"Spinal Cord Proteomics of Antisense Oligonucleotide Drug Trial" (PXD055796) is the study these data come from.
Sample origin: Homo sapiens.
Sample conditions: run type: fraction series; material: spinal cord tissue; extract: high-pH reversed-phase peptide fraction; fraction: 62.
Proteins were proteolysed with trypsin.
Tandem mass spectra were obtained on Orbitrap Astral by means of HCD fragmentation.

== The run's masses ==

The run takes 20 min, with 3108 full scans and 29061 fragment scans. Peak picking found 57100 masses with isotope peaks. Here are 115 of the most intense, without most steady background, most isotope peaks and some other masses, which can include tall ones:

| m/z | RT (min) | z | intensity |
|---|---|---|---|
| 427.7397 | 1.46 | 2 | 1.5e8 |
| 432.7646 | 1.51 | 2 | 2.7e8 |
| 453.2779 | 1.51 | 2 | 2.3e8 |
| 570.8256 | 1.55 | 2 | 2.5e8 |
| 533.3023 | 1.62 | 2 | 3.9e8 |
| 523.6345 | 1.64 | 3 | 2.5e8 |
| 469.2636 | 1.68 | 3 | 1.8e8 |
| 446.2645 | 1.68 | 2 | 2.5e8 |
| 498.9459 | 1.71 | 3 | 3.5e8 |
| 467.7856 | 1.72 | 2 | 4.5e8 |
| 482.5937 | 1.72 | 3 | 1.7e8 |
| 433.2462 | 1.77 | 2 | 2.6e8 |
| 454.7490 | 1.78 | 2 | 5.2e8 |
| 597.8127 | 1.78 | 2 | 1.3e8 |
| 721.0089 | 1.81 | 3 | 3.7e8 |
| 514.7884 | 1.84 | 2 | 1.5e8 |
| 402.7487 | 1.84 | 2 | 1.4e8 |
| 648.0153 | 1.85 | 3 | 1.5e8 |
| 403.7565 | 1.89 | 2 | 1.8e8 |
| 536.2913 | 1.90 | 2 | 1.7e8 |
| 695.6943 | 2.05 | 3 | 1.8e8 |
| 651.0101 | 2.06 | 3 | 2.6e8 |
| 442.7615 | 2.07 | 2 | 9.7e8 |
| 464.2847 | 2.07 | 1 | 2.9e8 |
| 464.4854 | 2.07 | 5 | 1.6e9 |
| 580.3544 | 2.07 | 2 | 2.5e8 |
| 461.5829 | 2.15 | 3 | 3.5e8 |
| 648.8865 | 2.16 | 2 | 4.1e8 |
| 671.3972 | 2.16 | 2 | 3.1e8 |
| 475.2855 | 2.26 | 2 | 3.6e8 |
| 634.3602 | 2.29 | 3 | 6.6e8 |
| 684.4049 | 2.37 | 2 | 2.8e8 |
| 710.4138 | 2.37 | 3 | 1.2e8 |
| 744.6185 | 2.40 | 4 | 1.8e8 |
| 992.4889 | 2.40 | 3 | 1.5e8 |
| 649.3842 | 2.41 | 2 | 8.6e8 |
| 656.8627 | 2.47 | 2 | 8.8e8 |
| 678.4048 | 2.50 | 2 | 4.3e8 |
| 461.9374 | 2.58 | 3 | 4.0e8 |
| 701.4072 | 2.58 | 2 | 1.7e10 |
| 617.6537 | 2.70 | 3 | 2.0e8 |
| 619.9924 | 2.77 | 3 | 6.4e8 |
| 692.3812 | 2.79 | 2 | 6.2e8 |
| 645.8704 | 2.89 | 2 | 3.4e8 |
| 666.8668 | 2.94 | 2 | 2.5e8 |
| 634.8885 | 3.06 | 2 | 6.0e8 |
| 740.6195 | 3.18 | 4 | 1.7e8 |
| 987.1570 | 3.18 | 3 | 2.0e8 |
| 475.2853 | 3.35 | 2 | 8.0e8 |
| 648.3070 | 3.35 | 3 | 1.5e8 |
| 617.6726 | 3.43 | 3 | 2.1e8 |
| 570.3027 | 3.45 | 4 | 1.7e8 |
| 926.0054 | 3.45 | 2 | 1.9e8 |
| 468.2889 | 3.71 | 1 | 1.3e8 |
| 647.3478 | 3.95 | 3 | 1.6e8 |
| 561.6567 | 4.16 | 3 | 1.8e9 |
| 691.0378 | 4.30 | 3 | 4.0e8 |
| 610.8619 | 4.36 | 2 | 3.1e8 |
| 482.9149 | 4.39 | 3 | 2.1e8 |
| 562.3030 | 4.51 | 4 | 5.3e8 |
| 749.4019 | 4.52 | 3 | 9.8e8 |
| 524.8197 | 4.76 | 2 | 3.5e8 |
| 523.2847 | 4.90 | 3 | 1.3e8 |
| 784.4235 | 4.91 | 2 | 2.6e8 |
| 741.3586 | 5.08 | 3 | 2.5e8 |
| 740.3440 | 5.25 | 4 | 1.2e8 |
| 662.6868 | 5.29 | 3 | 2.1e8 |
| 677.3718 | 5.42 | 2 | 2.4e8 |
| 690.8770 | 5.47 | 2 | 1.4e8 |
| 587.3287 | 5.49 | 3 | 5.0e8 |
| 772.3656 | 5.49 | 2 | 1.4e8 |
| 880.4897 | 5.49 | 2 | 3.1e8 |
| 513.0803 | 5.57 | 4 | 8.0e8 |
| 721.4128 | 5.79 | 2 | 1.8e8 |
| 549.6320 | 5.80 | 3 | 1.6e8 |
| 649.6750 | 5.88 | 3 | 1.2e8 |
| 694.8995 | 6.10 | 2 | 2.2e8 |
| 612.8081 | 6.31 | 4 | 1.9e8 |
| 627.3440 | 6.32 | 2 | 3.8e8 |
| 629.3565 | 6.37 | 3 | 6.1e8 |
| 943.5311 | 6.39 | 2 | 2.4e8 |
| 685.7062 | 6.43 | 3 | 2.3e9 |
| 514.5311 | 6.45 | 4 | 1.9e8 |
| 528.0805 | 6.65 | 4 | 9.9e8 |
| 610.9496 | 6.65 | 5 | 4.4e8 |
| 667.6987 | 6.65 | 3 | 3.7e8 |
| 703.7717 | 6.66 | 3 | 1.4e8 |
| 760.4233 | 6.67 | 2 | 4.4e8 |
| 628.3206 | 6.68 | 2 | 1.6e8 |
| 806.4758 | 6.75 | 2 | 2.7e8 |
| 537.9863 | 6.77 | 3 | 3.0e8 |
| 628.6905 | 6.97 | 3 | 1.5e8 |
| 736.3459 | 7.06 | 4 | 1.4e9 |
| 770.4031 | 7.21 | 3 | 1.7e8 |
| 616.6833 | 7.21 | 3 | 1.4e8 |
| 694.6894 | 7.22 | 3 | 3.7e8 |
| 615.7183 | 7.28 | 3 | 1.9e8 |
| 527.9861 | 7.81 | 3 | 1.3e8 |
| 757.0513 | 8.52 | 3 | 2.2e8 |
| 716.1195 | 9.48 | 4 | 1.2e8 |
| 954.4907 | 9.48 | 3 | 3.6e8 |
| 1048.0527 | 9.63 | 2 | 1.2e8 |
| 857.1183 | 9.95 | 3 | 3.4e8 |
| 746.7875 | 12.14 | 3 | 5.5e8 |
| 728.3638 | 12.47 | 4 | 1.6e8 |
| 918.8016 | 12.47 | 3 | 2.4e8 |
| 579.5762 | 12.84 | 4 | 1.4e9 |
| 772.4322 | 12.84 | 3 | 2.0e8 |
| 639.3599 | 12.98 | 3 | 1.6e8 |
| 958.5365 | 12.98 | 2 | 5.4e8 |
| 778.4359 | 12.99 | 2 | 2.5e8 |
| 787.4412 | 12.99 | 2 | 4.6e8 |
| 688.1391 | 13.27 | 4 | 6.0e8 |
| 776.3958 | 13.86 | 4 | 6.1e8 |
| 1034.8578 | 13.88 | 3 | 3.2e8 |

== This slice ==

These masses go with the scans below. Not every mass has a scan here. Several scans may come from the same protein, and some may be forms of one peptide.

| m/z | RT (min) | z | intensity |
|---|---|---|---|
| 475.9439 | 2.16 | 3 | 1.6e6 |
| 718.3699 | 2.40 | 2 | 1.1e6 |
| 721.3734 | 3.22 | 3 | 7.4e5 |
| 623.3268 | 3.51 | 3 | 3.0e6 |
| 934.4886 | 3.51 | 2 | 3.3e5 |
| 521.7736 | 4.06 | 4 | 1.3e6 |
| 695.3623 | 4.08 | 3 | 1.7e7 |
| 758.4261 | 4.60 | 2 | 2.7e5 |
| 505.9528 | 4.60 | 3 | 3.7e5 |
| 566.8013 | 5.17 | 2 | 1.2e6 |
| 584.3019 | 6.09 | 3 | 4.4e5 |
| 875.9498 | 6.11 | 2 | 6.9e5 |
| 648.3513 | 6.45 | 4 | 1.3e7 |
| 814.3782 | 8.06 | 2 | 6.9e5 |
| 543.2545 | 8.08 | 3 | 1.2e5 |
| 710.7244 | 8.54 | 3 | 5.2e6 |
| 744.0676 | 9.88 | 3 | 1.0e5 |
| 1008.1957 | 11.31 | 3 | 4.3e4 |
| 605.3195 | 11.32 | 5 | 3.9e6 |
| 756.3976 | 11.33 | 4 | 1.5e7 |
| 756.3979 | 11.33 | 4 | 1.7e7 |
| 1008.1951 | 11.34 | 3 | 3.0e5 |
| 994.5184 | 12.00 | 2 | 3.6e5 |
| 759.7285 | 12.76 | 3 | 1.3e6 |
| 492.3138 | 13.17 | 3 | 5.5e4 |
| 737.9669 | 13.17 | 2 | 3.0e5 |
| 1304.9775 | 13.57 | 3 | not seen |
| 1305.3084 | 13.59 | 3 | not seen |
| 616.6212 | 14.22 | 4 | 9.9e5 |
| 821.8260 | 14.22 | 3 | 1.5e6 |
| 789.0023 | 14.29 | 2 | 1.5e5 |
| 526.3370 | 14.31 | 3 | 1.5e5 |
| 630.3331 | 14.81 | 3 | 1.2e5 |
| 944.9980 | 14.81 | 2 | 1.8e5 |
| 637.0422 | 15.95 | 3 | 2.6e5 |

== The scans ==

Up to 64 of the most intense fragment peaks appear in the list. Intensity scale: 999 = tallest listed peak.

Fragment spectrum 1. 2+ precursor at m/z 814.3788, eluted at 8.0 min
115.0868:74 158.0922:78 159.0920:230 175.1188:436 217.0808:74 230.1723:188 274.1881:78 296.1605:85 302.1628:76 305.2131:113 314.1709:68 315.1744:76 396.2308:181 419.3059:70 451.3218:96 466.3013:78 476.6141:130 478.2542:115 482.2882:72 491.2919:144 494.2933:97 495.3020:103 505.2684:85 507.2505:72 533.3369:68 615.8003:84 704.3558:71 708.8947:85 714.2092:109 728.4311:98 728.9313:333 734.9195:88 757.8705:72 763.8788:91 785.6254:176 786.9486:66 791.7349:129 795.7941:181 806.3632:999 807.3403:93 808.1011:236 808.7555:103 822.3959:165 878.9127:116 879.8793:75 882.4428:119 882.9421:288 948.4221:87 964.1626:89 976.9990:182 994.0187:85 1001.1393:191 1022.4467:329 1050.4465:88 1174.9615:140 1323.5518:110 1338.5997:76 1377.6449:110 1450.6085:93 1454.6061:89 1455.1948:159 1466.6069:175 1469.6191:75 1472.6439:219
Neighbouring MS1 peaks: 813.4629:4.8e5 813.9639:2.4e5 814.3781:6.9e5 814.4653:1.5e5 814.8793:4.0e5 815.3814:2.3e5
ID: (+304.21)-WDTDAAWGMDR (prob. 99%)
Explained peaks: 158.0922: y1-NH3; 159.0920: imm(W); 175.1188: y1; 305.2131: cleaved tag; 491.2919: b1; 806.3632: y7; 822.3959: b4; 1022.4467: y9; 1338.5997: b9

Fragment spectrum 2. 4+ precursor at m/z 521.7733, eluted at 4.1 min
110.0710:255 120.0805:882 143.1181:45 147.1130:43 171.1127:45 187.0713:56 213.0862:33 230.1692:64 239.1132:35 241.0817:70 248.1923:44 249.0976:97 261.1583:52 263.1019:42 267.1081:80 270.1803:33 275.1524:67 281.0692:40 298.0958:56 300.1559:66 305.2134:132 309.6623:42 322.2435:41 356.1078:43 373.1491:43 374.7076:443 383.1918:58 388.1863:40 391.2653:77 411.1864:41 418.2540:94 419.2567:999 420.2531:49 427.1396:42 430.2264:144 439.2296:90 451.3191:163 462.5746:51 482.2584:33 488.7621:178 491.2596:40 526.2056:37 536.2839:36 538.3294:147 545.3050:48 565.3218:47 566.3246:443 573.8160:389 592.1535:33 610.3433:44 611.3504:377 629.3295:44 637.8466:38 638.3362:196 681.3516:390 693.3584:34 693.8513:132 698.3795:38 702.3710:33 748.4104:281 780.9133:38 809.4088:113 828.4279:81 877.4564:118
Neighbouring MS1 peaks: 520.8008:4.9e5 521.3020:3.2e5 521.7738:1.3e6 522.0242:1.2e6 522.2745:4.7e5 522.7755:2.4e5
ID: (+304.21)-NFDQEGLVEHC(+57.02)K(+304.21) (prob. 99%)
Explained peaks: 110.0710: imm(H); 120.0805: imm(F); 143.1181: int(GL-CO); 171.1127: int(GL); 187.0713: int(EG); 239.1132: int(EH-CO); 249.0976: int(EH-H2O); 263.1019: int(FD); 267.1081: int(EH); 270.1803: int(GLV); 298.0958: int(HC(+57.02)); 300.1559: int(EGL); 305.2134: cleaved tag; 374.7076: y3 2+; 391.2653: a1; 419.2567: b1; 427.1396: int(EHC(+57.02)); 430.2264: y4-H2O 2+; 439.2296: y4 2+; 451.3191: y1; 488.7621: y5 2+; 526.2056: int(VEHC(+57.02)); 538.3294: a2; 545.3050: y6 2+; 566.3246: b2; 573.8160: y7 2+; 611.3504: y2; 629.3295: y8-H2O 2+; 638.3362: y8 2+; 681.3516: b3; 693.3584: y9-H2O 2+; 693.8513: y9-NH3 2+; 702.3710: y9 2+; 748.4104: y3; 809.4088: b4; 877.4564: y4

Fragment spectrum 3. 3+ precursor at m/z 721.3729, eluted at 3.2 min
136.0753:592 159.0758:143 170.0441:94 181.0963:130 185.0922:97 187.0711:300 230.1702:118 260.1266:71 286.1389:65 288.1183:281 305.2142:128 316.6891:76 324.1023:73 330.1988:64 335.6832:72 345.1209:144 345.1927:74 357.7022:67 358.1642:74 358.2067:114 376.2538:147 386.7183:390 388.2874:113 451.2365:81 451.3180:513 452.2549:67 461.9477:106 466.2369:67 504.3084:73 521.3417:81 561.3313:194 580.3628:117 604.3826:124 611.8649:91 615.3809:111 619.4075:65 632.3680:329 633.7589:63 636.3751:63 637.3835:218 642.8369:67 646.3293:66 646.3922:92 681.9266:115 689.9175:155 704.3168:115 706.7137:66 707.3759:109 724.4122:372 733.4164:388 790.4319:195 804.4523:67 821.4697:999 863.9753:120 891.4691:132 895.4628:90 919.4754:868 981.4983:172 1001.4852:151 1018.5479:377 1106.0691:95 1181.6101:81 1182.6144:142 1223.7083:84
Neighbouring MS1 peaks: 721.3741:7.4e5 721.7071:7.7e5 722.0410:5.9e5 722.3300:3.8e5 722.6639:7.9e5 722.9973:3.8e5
ID: (+304.21)-AQGATGEVYC(+57.02)PSGEK(+304.21) (prob. 99%)
Explained peaks: 136.0753: imm(Y); 159.0758: int(TG); 185.0922: int(PS); 187.0711: int(GE); 286.1389: int(GEV); 288.1183: int(TGE); 305.2142: cleaved tag; 324.1023: int(YC(+57.02)); 345.1209: int(C(+57.02)PS); 376.2538: b1; 451.3180: y1; 504.3084: b2; 561.3313: b3; 580.3628: y2; 632.3680: b4; 637.3835: y3; 724.4122: y4; 733.4164: b5; 790.4319: b6; 821.4697: y5; 919.4754: b7; 981.4983: y6; 1018.5479: b8; 1181.6101: b9

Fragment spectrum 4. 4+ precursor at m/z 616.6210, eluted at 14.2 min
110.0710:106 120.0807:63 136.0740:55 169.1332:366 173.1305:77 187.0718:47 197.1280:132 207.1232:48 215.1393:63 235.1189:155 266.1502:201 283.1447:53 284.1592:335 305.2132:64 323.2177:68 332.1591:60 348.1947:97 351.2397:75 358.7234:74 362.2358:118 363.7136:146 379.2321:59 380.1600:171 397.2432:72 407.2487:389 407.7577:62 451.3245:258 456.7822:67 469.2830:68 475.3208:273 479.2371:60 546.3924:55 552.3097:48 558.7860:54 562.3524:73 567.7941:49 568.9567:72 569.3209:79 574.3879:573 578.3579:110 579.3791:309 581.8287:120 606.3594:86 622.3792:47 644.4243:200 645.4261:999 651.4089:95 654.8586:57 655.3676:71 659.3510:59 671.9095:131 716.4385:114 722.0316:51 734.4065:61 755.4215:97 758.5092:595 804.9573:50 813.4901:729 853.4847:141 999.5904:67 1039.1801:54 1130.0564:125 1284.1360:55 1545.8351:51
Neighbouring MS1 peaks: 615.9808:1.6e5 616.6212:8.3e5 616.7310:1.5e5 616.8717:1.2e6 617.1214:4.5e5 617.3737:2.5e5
ID: (+304.21)-GLVAIPVSIFYSVPHQK(+304.21) (prob. 99%)
Explained peaks: 110.0710: imm(H); 120.0807: imm(F); 136.0740: imm(Y); 169.1332: int(PV-CO); 197.1280: int(PV); 207.1232: int(PH-CO); 235.1189: int(PH); 266.1502: int(PVS-H2O); 284.1592: int(PVS); 305.2132: cleaved tag; 348.1947: int(SIF); 358.7234: y3 2+; 362.2358: b1; 397.2432: int(IPVS); 407.2487: y4 2+; 451.3245: y1; 456.7822: y5 2+; 475.3208: b2; 546.3924: a3; 562.3524: y2-NH3; 569.3209: y12 3+; 574.3879: b3; 579.3791: y2; 581.8287: y7 2+; 645.4261: b4; 655.3676: y8 2+; 716.4385: y3; 755.4215: y10 2+; 758.5092: b5; 804.9573: y11 2+; 813.4901: y4; 853.4847: y12 2+; 999.5904: y6

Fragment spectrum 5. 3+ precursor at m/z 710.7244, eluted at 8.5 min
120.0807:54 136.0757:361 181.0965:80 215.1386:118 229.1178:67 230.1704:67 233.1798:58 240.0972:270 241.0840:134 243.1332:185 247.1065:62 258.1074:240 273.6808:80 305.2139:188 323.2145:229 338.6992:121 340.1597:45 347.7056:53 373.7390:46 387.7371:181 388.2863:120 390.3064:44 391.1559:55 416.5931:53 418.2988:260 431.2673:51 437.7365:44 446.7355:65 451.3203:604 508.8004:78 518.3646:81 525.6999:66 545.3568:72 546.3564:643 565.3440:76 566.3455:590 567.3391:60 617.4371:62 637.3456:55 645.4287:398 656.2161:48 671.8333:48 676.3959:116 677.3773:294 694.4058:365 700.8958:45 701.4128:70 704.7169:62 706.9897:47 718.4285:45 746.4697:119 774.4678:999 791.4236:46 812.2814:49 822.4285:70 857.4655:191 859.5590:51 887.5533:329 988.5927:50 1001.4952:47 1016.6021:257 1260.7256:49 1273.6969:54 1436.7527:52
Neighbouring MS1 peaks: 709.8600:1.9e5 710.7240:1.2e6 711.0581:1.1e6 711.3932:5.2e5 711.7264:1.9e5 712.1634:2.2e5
ID: (+304.21)-LQVELEQEYQDK(+304.21) (prob. 99%)
Explained peaks: 136.0757: imm(Y); 215.1386: int(EL-CO); 229.1178: int(VE); 240.0972: int(EQ-H2O); 243.1332: int(EL); 258.1074: int(EQ); 305.2139: cleaved tag; 338.6992: y3-H2O 2+; 347.7056: y3 2+; 390.3064: a1; 418.2988: b1; 451.3203: y1; 518.3646: a2; 546.3564: b2; 566.3455: y2; 617.4371: a3; 645.4287: b3; 676.3959: y3-H2O; 677.3773: y3-NH3; 694.4058: y3; 704.7169: p-H2O 3+; 746.4697: a4; 774.4678: b4; 857.4655: y4; 859.5590: a5; 887.5533: b5; 1016.6021: b6; 1273.6969: b8; 1436.7527: b9

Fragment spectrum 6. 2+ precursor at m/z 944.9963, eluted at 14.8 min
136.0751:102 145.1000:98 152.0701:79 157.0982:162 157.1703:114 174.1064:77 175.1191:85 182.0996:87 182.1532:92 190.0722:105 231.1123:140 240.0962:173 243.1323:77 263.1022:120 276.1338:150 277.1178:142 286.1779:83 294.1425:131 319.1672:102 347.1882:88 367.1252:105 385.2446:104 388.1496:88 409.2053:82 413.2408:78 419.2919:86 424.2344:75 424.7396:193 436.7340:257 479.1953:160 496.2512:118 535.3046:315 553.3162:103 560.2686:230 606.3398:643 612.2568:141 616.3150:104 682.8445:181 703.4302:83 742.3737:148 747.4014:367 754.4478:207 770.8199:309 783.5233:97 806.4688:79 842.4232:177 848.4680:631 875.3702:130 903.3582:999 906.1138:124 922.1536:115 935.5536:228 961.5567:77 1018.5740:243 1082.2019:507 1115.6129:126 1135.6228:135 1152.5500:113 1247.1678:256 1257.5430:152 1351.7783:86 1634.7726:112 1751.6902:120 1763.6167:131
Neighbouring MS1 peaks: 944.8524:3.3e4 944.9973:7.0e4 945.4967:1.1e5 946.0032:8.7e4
ID: (+304.21)-ETAIELGYLTAEQF (prob. 85%)
Explained peaks: 136.0751: imm(Y); 276.1338: y2-H2O; 277.1178: y2-NH3; 286.1779: int(TAI); 294.1425: y2; 413.2408: int(IELG); 535.3046: b2; 606.3398: b3; 848.4680: b5; 961.5567: b6; 1018.5740: b7; 1152.5500: y10-H2O

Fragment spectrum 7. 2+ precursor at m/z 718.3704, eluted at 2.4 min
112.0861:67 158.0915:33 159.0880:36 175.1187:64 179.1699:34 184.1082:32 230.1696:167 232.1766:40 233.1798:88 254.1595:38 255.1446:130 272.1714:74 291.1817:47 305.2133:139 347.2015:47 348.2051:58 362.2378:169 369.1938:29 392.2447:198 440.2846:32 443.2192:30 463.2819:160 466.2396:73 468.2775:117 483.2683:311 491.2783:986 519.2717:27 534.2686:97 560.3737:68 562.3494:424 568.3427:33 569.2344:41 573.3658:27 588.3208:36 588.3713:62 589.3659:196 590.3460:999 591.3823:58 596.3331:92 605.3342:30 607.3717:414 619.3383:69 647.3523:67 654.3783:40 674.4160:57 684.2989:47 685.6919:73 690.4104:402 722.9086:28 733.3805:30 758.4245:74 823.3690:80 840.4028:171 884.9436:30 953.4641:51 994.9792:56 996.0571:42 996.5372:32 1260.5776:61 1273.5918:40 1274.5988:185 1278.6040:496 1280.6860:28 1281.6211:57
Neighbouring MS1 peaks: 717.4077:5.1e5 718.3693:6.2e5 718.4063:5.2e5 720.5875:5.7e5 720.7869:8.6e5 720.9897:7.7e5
ID: (+304.21)-YQPMEPNPR (prob. 99%)
Explained peaks: 112.0861: imm(R-NH3); 158.0915: y1-NH3; 175.1187: y1; 254.1595: y2-H2O; 255.1446: y2-NH3; 272.1714: y2; 305.2133: cleaved tag; 440.2846: a1; 466.2396: y4-NH3; 468.2775: b1; 483.2683: y4; 568.3427: a2; 596.3331: b2; 823.3690: y7-NH3; 840.4028: y7; 953.4641: b5

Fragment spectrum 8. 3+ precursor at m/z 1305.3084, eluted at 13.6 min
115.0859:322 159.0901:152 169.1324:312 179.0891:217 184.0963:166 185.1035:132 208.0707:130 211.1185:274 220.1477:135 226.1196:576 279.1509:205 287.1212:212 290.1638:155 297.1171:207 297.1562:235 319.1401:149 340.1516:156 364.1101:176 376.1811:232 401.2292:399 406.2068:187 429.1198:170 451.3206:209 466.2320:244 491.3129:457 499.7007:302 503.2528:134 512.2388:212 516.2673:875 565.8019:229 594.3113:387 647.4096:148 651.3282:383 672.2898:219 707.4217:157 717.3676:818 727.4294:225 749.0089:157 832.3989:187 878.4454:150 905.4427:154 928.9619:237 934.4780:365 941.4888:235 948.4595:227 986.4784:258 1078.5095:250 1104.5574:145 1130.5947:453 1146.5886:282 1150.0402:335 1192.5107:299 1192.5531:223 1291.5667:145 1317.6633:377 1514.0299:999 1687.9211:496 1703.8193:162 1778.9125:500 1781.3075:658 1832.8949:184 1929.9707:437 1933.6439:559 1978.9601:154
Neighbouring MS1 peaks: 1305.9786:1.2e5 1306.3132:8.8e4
ID: (+304.21)-SVGVGDDPVGESLENPQPQAPLGMMTGLDHYIER as its M+1 isotope (prob. 60%)
Explained peaks: 491.3129: b2; 647.4096: b4; 717.3676: y5; 832.3989: y6; 934.4780: b7; 1130.5947: b9; 1703.8193: y15

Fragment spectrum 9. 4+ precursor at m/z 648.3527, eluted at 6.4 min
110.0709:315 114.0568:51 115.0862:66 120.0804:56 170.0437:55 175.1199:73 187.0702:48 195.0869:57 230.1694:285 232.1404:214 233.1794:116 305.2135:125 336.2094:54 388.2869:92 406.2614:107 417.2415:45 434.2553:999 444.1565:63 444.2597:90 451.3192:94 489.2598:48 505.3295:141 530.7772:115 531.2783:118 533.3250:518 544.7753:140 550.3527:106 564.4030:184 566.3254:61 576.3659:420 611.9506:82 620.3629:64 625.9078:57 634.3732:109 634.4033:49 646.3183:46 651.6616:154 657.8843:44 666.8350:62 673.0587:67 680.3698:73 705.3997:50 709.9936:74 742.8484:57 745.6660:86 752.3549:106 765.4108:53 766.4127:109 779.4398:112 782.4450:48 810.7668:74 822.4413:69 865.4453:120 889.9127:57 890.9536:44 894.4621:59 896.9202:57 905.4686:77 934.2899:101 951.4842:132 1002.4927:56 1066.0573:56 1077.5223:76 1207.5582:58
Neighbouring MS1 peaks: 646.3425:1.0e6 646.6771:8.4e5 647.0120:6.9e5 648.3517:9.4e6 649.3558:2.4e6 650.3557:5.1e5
ID: no peptide assigned

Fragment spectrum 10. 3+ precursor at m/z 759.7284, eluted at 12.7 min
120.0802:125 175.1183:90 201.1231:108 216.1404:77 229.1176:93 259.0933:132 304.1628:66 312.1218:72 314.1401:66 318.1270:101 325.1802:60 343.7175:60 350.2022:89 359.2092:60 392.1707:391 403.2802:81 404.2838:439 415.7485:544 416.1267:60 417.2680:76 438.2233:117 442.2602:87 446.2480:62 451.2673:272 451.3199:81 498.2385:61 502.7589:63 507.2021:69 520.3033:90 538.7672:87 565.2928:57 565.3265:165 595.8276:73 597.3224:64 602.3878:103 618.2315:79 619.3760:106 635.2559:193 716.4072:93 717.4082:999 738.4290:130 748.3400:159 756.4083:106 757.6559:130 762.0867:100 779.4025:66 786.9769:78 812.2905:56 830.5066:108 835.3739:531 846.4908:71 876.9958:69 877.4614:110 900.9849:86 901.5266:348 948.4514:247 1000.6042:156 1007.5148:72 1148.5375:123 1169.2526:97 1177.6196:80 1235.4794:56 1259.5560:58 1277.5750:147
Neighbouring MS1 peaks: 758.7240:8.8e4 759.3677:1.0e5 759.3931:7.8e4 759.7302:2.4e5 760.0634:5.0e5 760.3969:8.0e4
ID: (+304.21)-VPTDLAVEEALSLQDGC(+57.02)R (prob. 99%)
Explained peaks: 175.1183: y1; 201.1231: int(LS); 229.1176: int(DL); 259.0933: int(EE); 318.1270: y5 2+; 392.1707: y3; 404.2838: b1; 507.2021: y4; 597.3224: int(PTDLAV); 602.3878: b3; 618.2315: y5-NH3; 635.2559: y5; 717.4082: b4; 748.3400: y6; 830.5066: b5; 835.3739: y7; 901.5266: b6; 948.4514: y8; 1000.6042: b7; 1148.5375: y10; 1259.5560: y11-H2O; 1277.5750: y11

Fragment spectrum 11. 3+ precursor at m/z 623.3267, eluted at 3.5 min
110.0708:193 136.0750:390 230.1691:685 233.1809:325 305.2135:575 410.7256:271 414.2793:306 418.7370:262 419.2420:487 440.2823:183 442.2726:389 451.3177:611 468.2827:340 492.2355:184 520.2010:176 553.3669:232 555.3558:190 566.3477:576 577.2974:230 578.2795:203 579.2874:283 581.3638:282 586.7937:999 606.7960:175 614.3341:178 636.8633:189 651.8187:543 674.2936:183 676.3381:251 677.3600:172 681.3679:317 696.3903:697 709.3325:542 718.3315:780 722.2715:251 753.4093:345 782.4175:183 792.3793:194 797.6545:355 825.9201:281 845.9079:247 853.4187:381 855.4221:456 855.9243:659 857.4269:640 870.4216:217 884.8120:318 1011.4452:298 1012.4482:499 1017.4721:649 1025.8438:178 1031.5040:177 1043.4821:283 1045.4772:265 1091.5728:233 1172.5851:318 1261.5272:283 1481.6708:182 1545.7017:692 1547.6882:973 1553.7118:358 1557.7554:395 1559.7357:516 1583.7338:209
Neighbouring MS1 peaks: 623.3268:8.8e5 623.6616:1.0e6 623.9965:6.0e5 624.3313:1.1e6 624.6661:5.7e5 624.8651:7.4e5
ID: (+304.21)-YLDGYDRDDK(+304.21) (prob. 99%)
Explained peaks: 136.0750: imm(Y); 305.2135: cleaved tag; 410.7256: y4-NH3 2+; 419.2420: y4 2+; 440.2823: a1; 451.3177: y1; 468.2827: b1; 553.3669: a2; 566.3477: y2; 578.2795: y7-NH3 2+; 581.3638: b2; 586.7937: y7 2+; 651.8187: b8 2+; 681.3679: y3; 696.3903: b3; 709.3325: b9 2+; 753.4093: b4; 1031.5040: b6; 1172.5851: y7

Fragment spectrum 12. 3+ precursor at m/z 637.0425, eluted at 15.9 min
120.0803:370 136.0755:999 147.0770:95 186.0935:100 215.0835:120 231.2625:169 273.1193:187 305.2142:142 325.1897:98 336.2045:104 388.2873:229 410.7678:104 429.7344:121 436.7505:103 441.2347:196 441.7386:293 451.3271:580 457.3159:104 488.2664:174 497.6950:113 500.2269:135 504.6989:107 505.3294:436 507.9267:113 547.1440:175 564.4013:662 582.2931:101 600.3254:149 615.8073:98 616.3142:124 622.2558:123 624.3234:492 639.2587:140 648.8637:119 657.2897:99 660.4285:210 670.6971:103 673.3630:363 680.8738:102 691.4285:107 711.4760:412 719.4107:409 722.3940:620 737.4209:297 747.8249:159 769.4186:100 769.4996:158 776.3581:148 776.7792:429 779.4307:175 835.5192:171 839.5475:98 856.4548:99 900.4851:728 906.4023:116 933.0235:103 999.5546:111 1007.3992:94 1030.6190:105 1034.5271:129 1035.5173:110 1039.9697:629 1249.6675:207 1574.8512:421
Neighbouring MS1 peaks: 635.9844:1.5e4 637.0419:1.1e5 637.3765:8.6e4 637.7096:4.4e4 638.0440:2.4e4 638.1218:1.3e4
ID: (+304.21)-SIMTYVAQFLK(+304.21) (prob. 99%)
Explained peaks: 120.0803: imm(F); 136.0755: imm(Y); 305.2142: cleaved tag; 451.3271: y1; 505.3294: b2; 564.4013: y2; 711.4760: y3; 719.4107: b4-H2O; 737.4209: b4; 839.5475: y4; 900.4851: b5; 999.5546: b6

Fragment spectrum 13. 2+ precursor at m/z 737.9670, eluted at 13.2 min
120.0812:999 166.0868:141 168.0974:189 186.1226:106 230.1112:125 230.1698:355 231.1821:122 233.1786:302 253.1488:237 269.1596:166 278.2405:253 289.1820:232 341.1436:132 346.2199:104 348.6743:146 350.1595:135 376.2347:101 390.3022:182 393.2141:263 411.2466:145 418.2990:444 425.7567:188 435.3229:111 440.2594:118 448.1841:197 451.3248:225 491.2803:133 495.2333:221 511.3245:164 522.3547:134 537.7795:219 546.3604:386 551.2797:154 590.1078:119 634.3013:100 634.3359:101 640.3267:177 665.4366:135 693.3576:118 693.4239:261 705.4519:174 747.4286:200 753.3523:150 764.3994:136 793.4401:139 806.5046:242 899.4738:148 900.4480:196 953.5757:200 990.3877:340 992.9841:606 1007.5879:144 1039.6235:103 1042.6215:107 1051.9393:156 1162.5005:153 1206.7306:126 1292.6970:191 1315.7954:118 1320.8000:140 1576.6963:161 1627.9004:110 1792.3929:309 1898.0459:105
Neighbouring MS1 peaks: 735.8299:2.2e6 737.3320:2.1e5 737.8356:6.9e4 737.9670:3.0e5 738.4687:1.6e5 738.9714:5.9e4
ID: (+304.21)-LQFLFAK(+304.21) (prob. 98%)
Explained peaks: 120.0812: imm(F); 390.3022: a1; 418.2990: b1; 451.3248: y1; 522.3547: y2; 546.3604: b2; 665.4366: a3; 693.4239: b3; 806.5046: b4; 953.5757: b5; 1007.5879: b6-NH3

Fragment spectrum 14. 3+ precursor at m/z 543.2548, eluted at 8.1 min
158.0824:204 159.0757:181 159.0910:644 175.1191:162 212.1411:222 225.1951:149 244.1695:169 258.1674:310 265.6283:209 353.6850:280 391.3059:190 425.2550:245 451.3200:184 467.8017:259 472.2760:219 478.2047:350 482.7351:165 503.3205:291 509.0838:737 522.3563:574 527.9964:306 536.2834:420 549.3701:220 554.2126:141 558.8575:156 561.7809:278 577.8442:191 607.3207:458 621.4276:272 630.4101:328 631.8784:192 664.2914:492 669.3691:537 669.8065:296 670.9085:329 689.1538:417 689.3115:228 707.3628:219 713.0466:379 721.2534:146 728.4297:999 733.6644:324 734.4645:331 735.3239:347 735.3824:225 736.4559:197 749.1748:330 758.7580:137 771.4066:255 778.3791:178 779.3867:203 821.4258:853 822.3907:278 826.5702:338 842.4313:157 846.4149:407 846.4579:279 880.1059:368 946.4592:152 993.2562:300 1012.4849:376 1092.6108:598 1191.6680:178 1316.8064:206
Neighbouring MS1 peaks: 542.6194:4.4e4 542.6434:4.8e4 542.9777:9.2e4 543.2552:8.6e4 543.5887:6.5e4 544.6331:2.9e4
ID: (+304.21)-WDTDAAWGMDR (prob. 90%)
Explained peaks: 159.0910: imm(W); 175.1191: y1; 478.2047: y4; 664.2914: y5; 707.3628: b3; 735.3239: y6; 822.3907: b4; 946.4592: b6-H2O

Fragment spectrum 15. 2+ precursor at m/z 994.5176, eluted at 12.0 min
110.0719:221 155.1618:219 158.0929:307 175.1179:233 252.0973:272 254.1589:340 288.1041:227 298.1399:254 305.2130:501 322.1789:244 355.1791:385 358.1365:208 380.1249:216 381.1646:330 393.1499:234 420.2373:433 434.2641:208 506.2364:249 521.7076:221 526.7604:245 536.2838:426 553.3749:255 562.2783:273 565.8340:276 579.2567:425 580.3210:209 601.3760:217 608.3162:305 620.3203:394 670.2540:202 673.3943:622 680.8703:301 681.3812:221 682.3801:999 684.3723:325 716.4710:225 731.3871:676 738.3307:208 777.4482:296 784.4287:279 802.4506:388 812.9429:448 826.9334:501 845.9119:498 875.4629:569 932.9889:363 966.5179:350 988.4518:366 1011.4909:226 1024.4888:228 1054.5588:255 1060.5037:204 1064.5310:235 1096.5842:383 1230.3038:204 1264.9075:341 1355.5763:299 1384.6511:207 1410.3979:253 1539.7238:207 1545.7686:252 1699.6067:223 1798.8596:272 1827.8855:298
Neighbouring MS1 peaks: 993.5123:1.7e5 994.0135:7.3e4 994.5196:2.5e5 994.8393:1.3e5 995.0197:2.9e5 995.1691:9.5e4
ID: (+304.21)-FETIEFDESAGAVLR (prob. 90%)
Explained peaks: 158.0929: y1-NH3; 175.1179: y1; 305.2130: cleaved tag; 673.3943: y7; 777.4482: b4-H2O; 784.4287: y8-H2O; 1064.5310: y10; 1384.6511: b9-H2O

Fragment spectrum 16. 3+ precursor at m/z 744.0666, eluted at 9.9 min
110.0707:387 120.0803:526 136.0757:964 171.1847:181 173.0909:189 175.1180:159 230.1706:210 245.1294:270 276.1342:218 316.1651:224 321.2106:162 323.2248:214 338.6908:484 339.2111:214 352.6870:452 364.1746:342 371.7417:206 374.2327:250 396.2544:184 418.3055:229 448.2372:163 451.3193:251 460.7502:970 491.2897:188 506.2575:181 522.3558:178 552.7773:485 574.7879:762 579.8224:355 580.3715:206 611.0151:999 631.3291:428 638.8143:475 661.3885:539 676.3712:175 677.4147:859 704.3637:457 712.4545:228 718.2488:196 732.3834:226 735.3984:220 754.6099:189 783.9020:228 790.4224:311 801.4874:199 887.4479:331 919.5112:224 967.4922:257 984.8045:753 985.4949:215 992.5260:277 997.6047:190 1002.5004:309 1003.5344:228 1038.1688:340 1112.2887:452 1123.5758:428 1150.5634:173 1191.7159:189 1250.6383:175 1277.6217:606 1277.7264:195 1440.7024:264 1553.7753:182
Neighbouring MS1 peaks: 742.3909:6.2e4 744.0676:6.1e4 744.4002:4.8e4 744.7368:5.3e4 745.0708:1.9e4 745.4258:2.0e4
ID: (+304.21)-LENEPDFQYIPEK(+304.21) (prob. 99%)
Explained peaks: 120.0803: imm(F); 136.0757: imm(Y); 339.2111: y3 2+; 418.3055: b1; 451.3193: y1; 580.3715: y2; 661.3885: b3; 677.4147: y3; 790.4224: b4; 985.4949: b6-NH3; 1002.5004: b6; 1277.6217: b8; 1440.7024: b9; 1553.7753: b10

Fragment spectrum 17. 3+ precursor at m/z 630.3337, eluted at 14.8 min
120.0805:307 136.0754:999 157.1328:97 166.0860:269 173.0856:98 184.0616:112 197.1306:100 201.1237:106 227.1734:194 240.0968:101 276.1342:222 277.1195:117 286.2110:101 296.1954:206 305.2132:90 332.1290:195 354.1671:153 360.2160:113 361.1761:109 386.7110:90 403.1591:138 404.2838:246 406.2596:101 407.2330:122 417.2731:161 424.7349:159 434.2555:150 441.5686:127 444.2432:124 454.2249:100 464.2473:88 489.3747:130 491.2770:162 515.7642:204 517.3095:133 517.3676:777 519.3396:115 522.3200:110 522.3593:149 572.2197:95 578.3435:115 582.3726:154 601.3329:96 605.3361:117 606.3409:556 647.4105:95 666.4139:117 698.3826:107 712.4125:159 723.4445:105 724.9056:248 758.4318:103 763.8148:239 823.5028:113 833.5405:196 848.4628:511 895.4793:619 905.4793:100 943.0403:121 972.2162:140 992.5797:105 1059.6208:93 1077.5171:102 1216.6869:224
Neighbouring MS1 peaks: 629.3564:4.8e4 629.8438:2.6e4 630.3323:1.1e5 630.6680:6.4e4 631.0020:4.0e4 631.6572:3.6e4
ID: (+304.21)-ETAIELGYLTAEQF (prob. 70%)
Explained peaks: 120.0805: imm(F); 136.0754: imm(Y); 166.0860: y1; 276.1342: y2-H2O; 277.1195: y2-NH3; 305.2132: cleaved tag; 406.2596: a1; 434.2555: b1; 578.3435: a3; 606.3409: b3; 848.4628: b5

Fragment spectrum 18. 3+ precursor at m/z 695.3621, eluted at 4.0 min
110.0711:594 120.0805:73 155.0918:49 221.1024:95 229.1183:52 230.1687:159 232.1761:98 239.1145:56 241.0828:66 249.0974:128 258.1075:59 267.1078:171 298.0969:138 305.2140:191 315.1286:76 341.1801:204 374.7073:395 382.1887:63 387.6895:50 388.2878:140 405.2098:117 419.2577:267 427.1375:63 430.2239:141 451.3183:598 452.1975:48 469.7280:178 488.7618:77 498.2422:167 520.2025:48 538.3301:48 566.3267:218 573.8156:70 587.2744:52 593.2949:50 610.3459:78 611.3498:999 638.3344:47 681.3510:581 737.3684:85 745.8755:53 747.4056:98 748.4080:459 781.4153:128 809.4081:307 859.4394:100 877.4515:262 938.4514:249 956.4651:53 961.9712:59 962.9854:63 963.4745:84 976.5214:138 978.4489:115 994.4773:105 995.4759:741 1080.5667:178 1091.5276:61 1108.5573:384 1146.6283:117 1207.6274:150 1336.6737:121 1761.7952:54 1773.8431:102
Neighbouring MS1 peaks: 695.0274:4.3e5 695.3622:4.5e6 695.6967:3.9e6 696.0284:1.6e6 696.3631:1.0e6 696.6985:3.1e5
The same neutral mass as scan 2, at another charge and at about the same time. The peaks in common include scan 2's y1, y2, y3, y3 2+, y4, y5 2+, y7 2+ and y8 2+.
ID: (+304.21)-NFDQEGLVEHC(+57.02)K(+304.21) (prob. 99%)
Explained peaks: 110.0711: imm(H); 120.0805: imm(F); 229.1183: int(VE); 239.1145: int(EH-CO); 249.0974: int(EH-H2O); 258.1075: int(QE); 267.1078: int(EH); 298.0969: int(HC(+57.02)); 305.2140: cleaved tag; 315.1286: int(QEG); 374.7073: y3 2+; 419.2577: b1; 427.1375: int(EHC(+57.02)); 430.2239: y4-H2O 2+; 451.3183: y1; 488.7618: y5 2+; 520.2025: int(FDQE); 538.3301: a2; 566.3267: b2; 573.8156: y7 2+; 611.3498: y2; 638.3344: y8 2+; 681.3510: b3; 737.3684: b10 2+; 748.4080: y3; 781.4153: a4; 809.4081: b4; 859.4394: y4-H2O; 877.4515: y4; 938.4514: b5; 976.5214: y5; 978.4489: b6-NH3; 995.4759: b6; 1080.5667: a7; 1091.5276: b7-NH3; 1108.5573: b7; 1146.6283: y7; 1207.6274: b8; 1336.6737: b9

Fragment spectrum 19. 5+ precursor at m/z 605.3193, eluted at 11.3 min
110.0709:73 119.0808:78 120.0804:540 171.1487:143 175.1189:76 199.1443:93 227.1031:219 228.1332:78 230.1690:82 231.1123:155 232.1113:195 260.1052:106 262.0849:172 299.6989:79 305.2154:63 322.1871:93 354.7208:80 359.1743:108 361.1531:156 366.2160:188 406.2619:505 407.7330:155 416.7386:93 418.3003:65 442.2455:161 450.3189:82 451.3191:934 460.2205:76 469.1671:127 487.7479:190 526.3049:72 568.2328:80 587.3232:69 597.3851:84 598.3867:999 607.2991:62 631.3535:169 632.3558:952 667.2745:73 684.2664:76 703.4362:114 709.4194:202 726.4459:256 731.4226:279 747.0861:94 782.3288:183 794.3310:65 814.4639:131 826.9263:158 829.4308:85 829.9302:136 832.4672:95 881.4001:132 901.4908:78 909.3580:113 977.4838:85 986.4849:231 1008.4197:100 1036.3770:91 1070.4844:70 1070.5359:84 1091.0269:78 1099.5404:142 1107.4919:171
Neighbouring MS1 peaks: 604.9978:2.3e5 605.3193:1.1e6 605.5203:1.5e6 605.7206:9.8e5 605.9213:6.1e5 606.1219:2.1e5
ID: (+304.21)-TPEVTC(+57.02)VVVDVSHEDPEVQFK(+304.21) (prob. 90%)
Explained peaks: 110.0709: imm(H); 120.0804: imm(F); 171.1487: int(VV-CO); 199.1443: int(VV); 227.1031: int(PE); 228.1332: int(VQ); 232.1113: int(C(+57.02)V-CO); 260.1052: int(C(+57.02)V); 262.0849: int(TC(+57.02)); 299.6989: y2 2+; 305.2154: cleaved tag; 359.1743: int(C(+57.02)VV); 361.1531: int(VTC(+57.02)); 406.2619: b1; 451.3191: y1; 460.2205: int(VTC(+57.02)V); 469.1671: int(SHED); 526.3049: y6 2+; 598.3867: y2; 632.3558: b3; 709.4194: y3-NH3; 726.4459: y3; 731.4226: b4; 814.4639: b5-H2O; 832.4672: b5; 977.4838: b15-H2O 2+; 986.4849: b15 2+; 1099.5404: b17 2+

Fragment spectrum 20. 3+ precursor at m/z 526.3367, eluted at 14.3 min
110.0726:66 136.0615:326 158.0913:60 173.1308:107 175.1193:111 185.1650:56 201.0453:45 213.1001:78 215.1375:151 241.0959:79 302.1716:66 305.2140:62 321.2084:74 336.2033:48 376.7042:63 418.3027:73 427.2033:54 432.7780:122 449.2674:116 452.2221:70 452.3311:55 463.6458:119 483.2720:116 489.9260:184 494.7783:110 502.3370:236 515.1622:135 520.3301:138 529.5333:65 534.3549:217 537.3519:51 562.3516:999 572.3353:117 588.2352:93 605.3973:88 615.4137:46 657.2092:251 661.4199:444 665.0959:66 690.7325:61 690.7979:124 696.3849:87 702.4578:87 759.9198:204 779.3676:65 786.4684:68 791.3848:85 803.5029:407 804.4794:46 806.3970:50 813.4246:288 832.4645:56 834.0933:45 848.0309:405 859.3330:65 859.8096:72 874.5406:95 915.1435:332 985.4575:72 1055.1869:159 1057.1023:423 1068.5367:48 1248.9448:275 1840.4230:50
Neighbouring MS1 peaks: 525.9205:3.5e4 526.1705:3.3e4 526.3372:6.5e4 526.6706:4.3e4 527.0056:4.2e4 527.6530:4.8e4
ID: (+304.21)-SGLVLTSILTLR (prob. 99%)
Explained peaks: 158.0913: y1-NH3; 175.1193: y1; 302.1716: int(LTS); 305.2140: cleaved tag; 449.2674: b2; 502.3370: y4; 520.3301: p-H2O 3+; 534.3549: a3; 562.3516: b3; 615.4137: y5; 661.4199: b4; 702.4578: y6; 786.4684: y7-NH3; 803.5029: y7

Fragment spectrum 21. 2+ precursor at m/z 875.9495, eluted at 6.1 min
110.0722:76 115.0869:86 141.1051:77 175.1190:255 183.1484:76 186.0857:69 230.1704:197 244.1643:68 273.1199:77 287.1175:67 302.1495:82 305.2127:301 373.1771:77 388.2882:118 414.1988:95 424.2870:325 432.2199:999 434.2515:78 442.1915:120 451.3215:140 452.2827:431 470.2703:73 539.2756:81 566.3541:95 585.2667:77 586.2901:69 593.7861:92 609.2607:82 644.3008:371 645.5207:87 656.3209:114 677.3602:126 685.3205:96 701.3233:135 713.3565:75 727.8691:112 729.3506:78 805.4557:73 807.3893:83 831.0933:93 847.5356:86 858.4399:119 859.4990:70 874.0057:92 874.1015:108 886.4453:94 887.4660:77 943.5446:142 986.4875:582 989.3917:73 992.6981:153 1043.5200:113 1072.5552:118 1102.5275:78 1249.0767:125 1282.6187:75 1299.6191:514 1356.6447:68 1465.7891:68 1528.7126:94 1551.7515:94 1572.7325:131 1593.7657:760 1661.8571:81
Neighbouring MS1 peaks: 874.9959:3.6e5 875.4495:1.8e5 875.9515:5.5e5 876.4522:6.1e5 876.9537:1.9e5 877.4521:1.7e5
ID: (+304.21)-FPTDQLTPDQER (prob. 99%)
Explained peaks: 175.1190: y1; 305.2127: cleaved tag; 373.1771: y6 2+; 424.2870: a1; 432.2199: y3; 442.1915: int(PTDQ); 452.2827: b1; 644.3008: y5; 656.3209: int(PTDQLT); 858.4399: y7; 986.4875: y8; 1299.6191: y11

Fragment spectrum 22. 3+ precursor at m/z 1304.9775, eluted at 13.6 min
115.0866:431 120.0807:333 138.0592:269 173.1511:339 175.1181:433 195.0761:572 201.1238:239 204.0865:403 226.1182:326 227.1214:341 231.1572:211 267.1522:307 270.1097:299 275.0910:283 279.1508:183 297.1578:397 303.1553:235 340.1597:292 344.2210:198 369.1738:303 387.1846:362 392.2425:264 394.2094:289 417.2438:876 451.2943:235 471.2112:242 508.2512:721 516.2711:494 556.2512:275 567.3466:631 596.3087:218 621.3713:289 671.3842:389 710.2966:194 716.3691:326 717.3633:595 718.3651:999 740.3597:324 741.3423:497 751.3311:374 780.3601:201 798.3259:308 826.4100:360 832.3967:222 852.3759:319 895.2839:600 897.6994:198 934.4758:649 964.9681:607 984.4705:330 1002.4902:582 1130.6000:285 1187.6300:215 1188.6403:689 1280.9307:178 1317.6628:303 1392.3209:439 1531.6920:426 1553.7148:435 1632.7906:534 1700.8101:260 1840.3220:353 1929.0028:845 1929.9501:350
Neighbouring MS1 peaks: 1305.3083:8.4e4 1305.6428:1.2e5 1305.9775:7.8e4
ID: (+304.21)-SVGVGDDPVGESLENPQPQAPLGMMTGLDHYIER (prob. 90%)
Explained peaks: 175.1181: y1; 340.1597: int(NPQ); 369.1738: int(DPVG); 387.1846: int(GESL); 392.2425: b1; 394.2094: int(PQAP); 417.2438: y3; 717.3633: y5; 832.3967: y6; 934.4758: b7; 964.9681: y17 2+; 984.4705: y8-H2O; 1002.4902: y8; 1130.6000: b9; 1187.6300: b10; 1632.7906: y14

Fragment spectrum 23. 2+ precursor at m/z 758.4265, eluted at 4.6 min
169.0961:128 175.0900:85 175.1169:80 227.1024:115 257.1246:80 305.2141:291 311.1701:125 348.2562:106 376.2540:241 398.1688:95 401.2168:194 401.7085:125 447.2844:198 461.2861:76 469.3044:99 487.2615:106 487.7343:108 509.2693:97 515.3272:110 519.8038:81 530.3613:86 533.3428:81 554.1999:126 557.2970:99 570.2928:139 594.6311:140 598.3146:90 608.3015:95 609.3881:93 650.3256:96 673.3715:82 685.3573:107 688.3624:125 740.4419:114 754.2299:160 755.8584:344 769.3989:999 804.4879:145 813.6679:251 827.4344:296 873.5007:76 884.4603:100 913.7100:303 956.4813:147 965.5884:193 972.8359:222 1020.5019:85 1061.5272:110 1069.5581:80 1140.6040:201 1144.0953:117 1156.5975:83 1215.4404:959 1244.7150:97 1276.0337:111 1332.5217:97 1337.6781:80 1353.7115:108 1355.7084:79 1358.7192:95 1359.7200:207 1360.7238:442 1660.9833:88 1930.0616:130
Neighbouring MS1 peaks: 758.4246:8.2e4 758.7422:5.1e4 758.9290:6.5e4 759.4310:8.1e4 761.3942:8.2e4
ID: (+304.21)-AALEAAAAAAPER (prob. 99%)
Explained peaks: 175.1169: y1; 305.2141: cleaved tag; 348.2562: a1; 376.2540: b1; 401.2168: y3; 447.2844: b2; 685.3573: y7; 827.4344: y9; 956.4813: y10; 1069.5581: y11; 1140.6040: y12

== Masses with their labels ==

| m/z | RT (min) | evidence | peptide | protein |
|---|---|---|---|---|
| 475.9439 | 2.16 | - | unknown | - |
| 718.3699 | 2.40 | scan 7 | (+304.21)-YQPMEPNPR | MPO |
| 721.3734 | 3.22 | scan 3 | (+304.21)-AQGATGEVYC(+57.02)PSGEK(+304.21) | IRF2BPL |
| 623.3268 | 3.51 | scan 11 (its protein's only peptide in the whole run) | (+304.21)-YLDGYDRDDK(+304.21) | ANP32A (rests on one peptide) |
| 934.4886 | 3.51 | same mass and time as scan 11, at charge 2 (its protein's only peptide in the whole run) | (+304.21)-YLDGYDRDDK(+304.21) | ANP32A (rests on one peptide) |
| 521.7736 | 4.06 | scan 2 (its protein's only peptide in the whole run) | (+304.21)-NFDQEGLVEHC(+57.02)K(+304.21) | RNF114 (rests on one peptide) |
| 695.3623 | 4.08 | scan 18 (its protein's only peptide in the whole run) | (+304.21)-NFDQEGLVEHC(+57.02)K(+304.21) | RNF114 (rests on one peptide) |
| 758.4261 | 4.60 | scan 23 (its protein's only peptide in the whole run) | (+304.21)-AALEAAAAAAPER | ZNF598 (rests on one peptide) |
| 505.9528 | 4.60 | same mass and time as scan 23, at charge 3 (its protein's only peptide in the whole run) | (+304.21)-AALEAAAAAAPER | ZNF598 (rests on one peptide) |
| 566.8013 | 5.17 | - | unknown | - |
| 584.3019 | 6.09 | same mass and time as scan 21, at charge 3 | (+304.21)-FPTDQLTPDQER | MPO |
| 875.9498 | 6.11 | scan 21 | (+304.21)-FPTDQLTPDQER | MPO |
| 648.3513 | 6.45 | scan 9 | unknown | - |
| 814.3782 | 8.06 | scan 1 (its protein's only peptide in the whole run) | (+304.21)-WDTDAAWGMDR | ARFGAP2 (rests on one peptide) |
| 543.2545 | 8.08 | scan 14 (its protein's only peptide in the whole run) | (+304.21)-WDTDAAWGMDR | ARFGAP2 (rests on one peptide) |
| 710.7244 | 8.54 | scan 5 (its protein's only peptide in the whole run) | (+304.21)-LQVELEQEYQDK(+304.21) | PLCB1 (rests on one peptide) |
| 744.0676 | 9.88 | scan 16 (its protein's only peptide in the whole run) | (+304.21)-LENEPDFQYIPEK(+304.21) | PTPN4 (rests on one peptide) |
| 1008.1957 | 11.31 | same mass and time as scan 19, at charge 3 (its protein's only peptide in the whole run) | (+304.21)-TPEVTC(+57.02)VVVDVSHEDPEVQFK(+304.21) | IGHG3 (rests on one peptide) |
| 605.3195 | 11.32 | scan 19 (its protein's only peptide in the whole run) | (+304.21)-TPEVTC(+57.02)VVVDVSHEDPEVQFK(+304.21) | IGHG3 (rests on one peptide) |
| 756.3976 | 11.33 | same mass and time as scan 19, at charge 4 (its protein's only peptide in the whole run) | (+304.21)-TPEVTC(+57.02)VVVDVSHEDPEVQFK(+304.21) | IGHG3 (rests on one peptide) |
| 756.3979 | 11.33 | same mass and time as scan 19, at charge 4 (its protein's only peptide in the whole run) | (+304.21)-TPEVTC(+57.02)VVVDVSHEDPEVQFK(+304.21) | IGHG3 (rests on one peptide) |
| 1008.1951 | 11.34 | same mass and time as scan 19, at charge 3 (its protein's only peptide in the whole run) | (+304.21)-TPEVTC(+57.02)VVVDVSHEDPEVQFK(+304.21) | IGHG3 (rests on one peptide) |
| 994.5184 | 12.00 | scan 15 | (+304.21)-FETIEFDESAGAVLR | PTPRS |
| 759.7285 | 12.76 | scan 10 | (+304.21)-VPTDLAVEEALSLQDGC(+57.02)R | SYNE1 |
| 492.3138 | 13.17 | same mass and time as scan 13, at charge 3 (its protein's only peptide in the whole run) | (+304.21)-LQFLFAK(+304.21) | POGZ (rests on one peptide) |
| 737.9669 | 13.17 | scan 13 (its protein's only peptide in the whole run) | (+304.21)-LQFLFAK(+304.21) | POGZ (rests on one peptide) |
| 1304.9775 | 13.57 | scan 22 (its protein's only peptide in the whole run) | (+304.21)-SVGVGDDPVGESLENPQPQAPLGMMTGLDHYIER | KANK1 (rests on one peptide) |
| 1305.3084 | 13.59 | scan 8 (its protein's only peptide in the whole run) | (+304.21)-SVGVGDDPVGESLENPQPQAPLGMMTGLDHYIER as its M+1 isotope (uncertain) | KANK1, if the peptide is right (rests on one peptide) |
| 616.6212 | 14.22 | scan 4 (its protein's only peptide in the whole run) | (+304.21)-GLVAIPVSIFYSVPHQK(+304.21) | KYAT1 (rests on one peptide) |
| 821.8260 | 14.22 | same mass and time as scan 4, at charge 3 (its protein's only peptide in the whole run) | (+304.21)-GLVAIPVSIFYSVPHQK(+304.21) | KYAT1 (rests on one peptide) |
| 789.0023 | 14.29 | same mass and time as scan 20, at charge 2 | (+304.21)-SGLVLTSILTLR | MAG |
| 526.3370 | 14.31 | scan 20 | (+304.21)-SGLVLTSILTLR | MAG |
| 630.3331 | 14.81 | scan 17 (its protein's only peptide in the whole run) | (+304.21)-ETAIELGYLTAEQF (uncertain) | FH, if the peptide is right (rests on one peptide) |
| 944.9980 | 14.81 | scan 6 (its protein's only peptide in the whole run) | (+304.21)-ETAIELGYLTAEQF | FH (rests on one peptide) |
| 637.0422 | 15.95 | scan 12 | (+304.21)-SIMTYVAQFLK(+304.21) | SYNE1 |

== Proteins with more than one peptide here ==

- Scans 7 and 21: 2 peptides of Myeloperoxidase (MPO, P05164). These scans cover residues 237-248 and 516-524 of its 745 residues.
- Scans 10 and 12: 2 peptides of Nesprin-1 (SYNE1, Q8NF91). These scans cover residues 270-280 and 4700-4717 of its 8797 residues.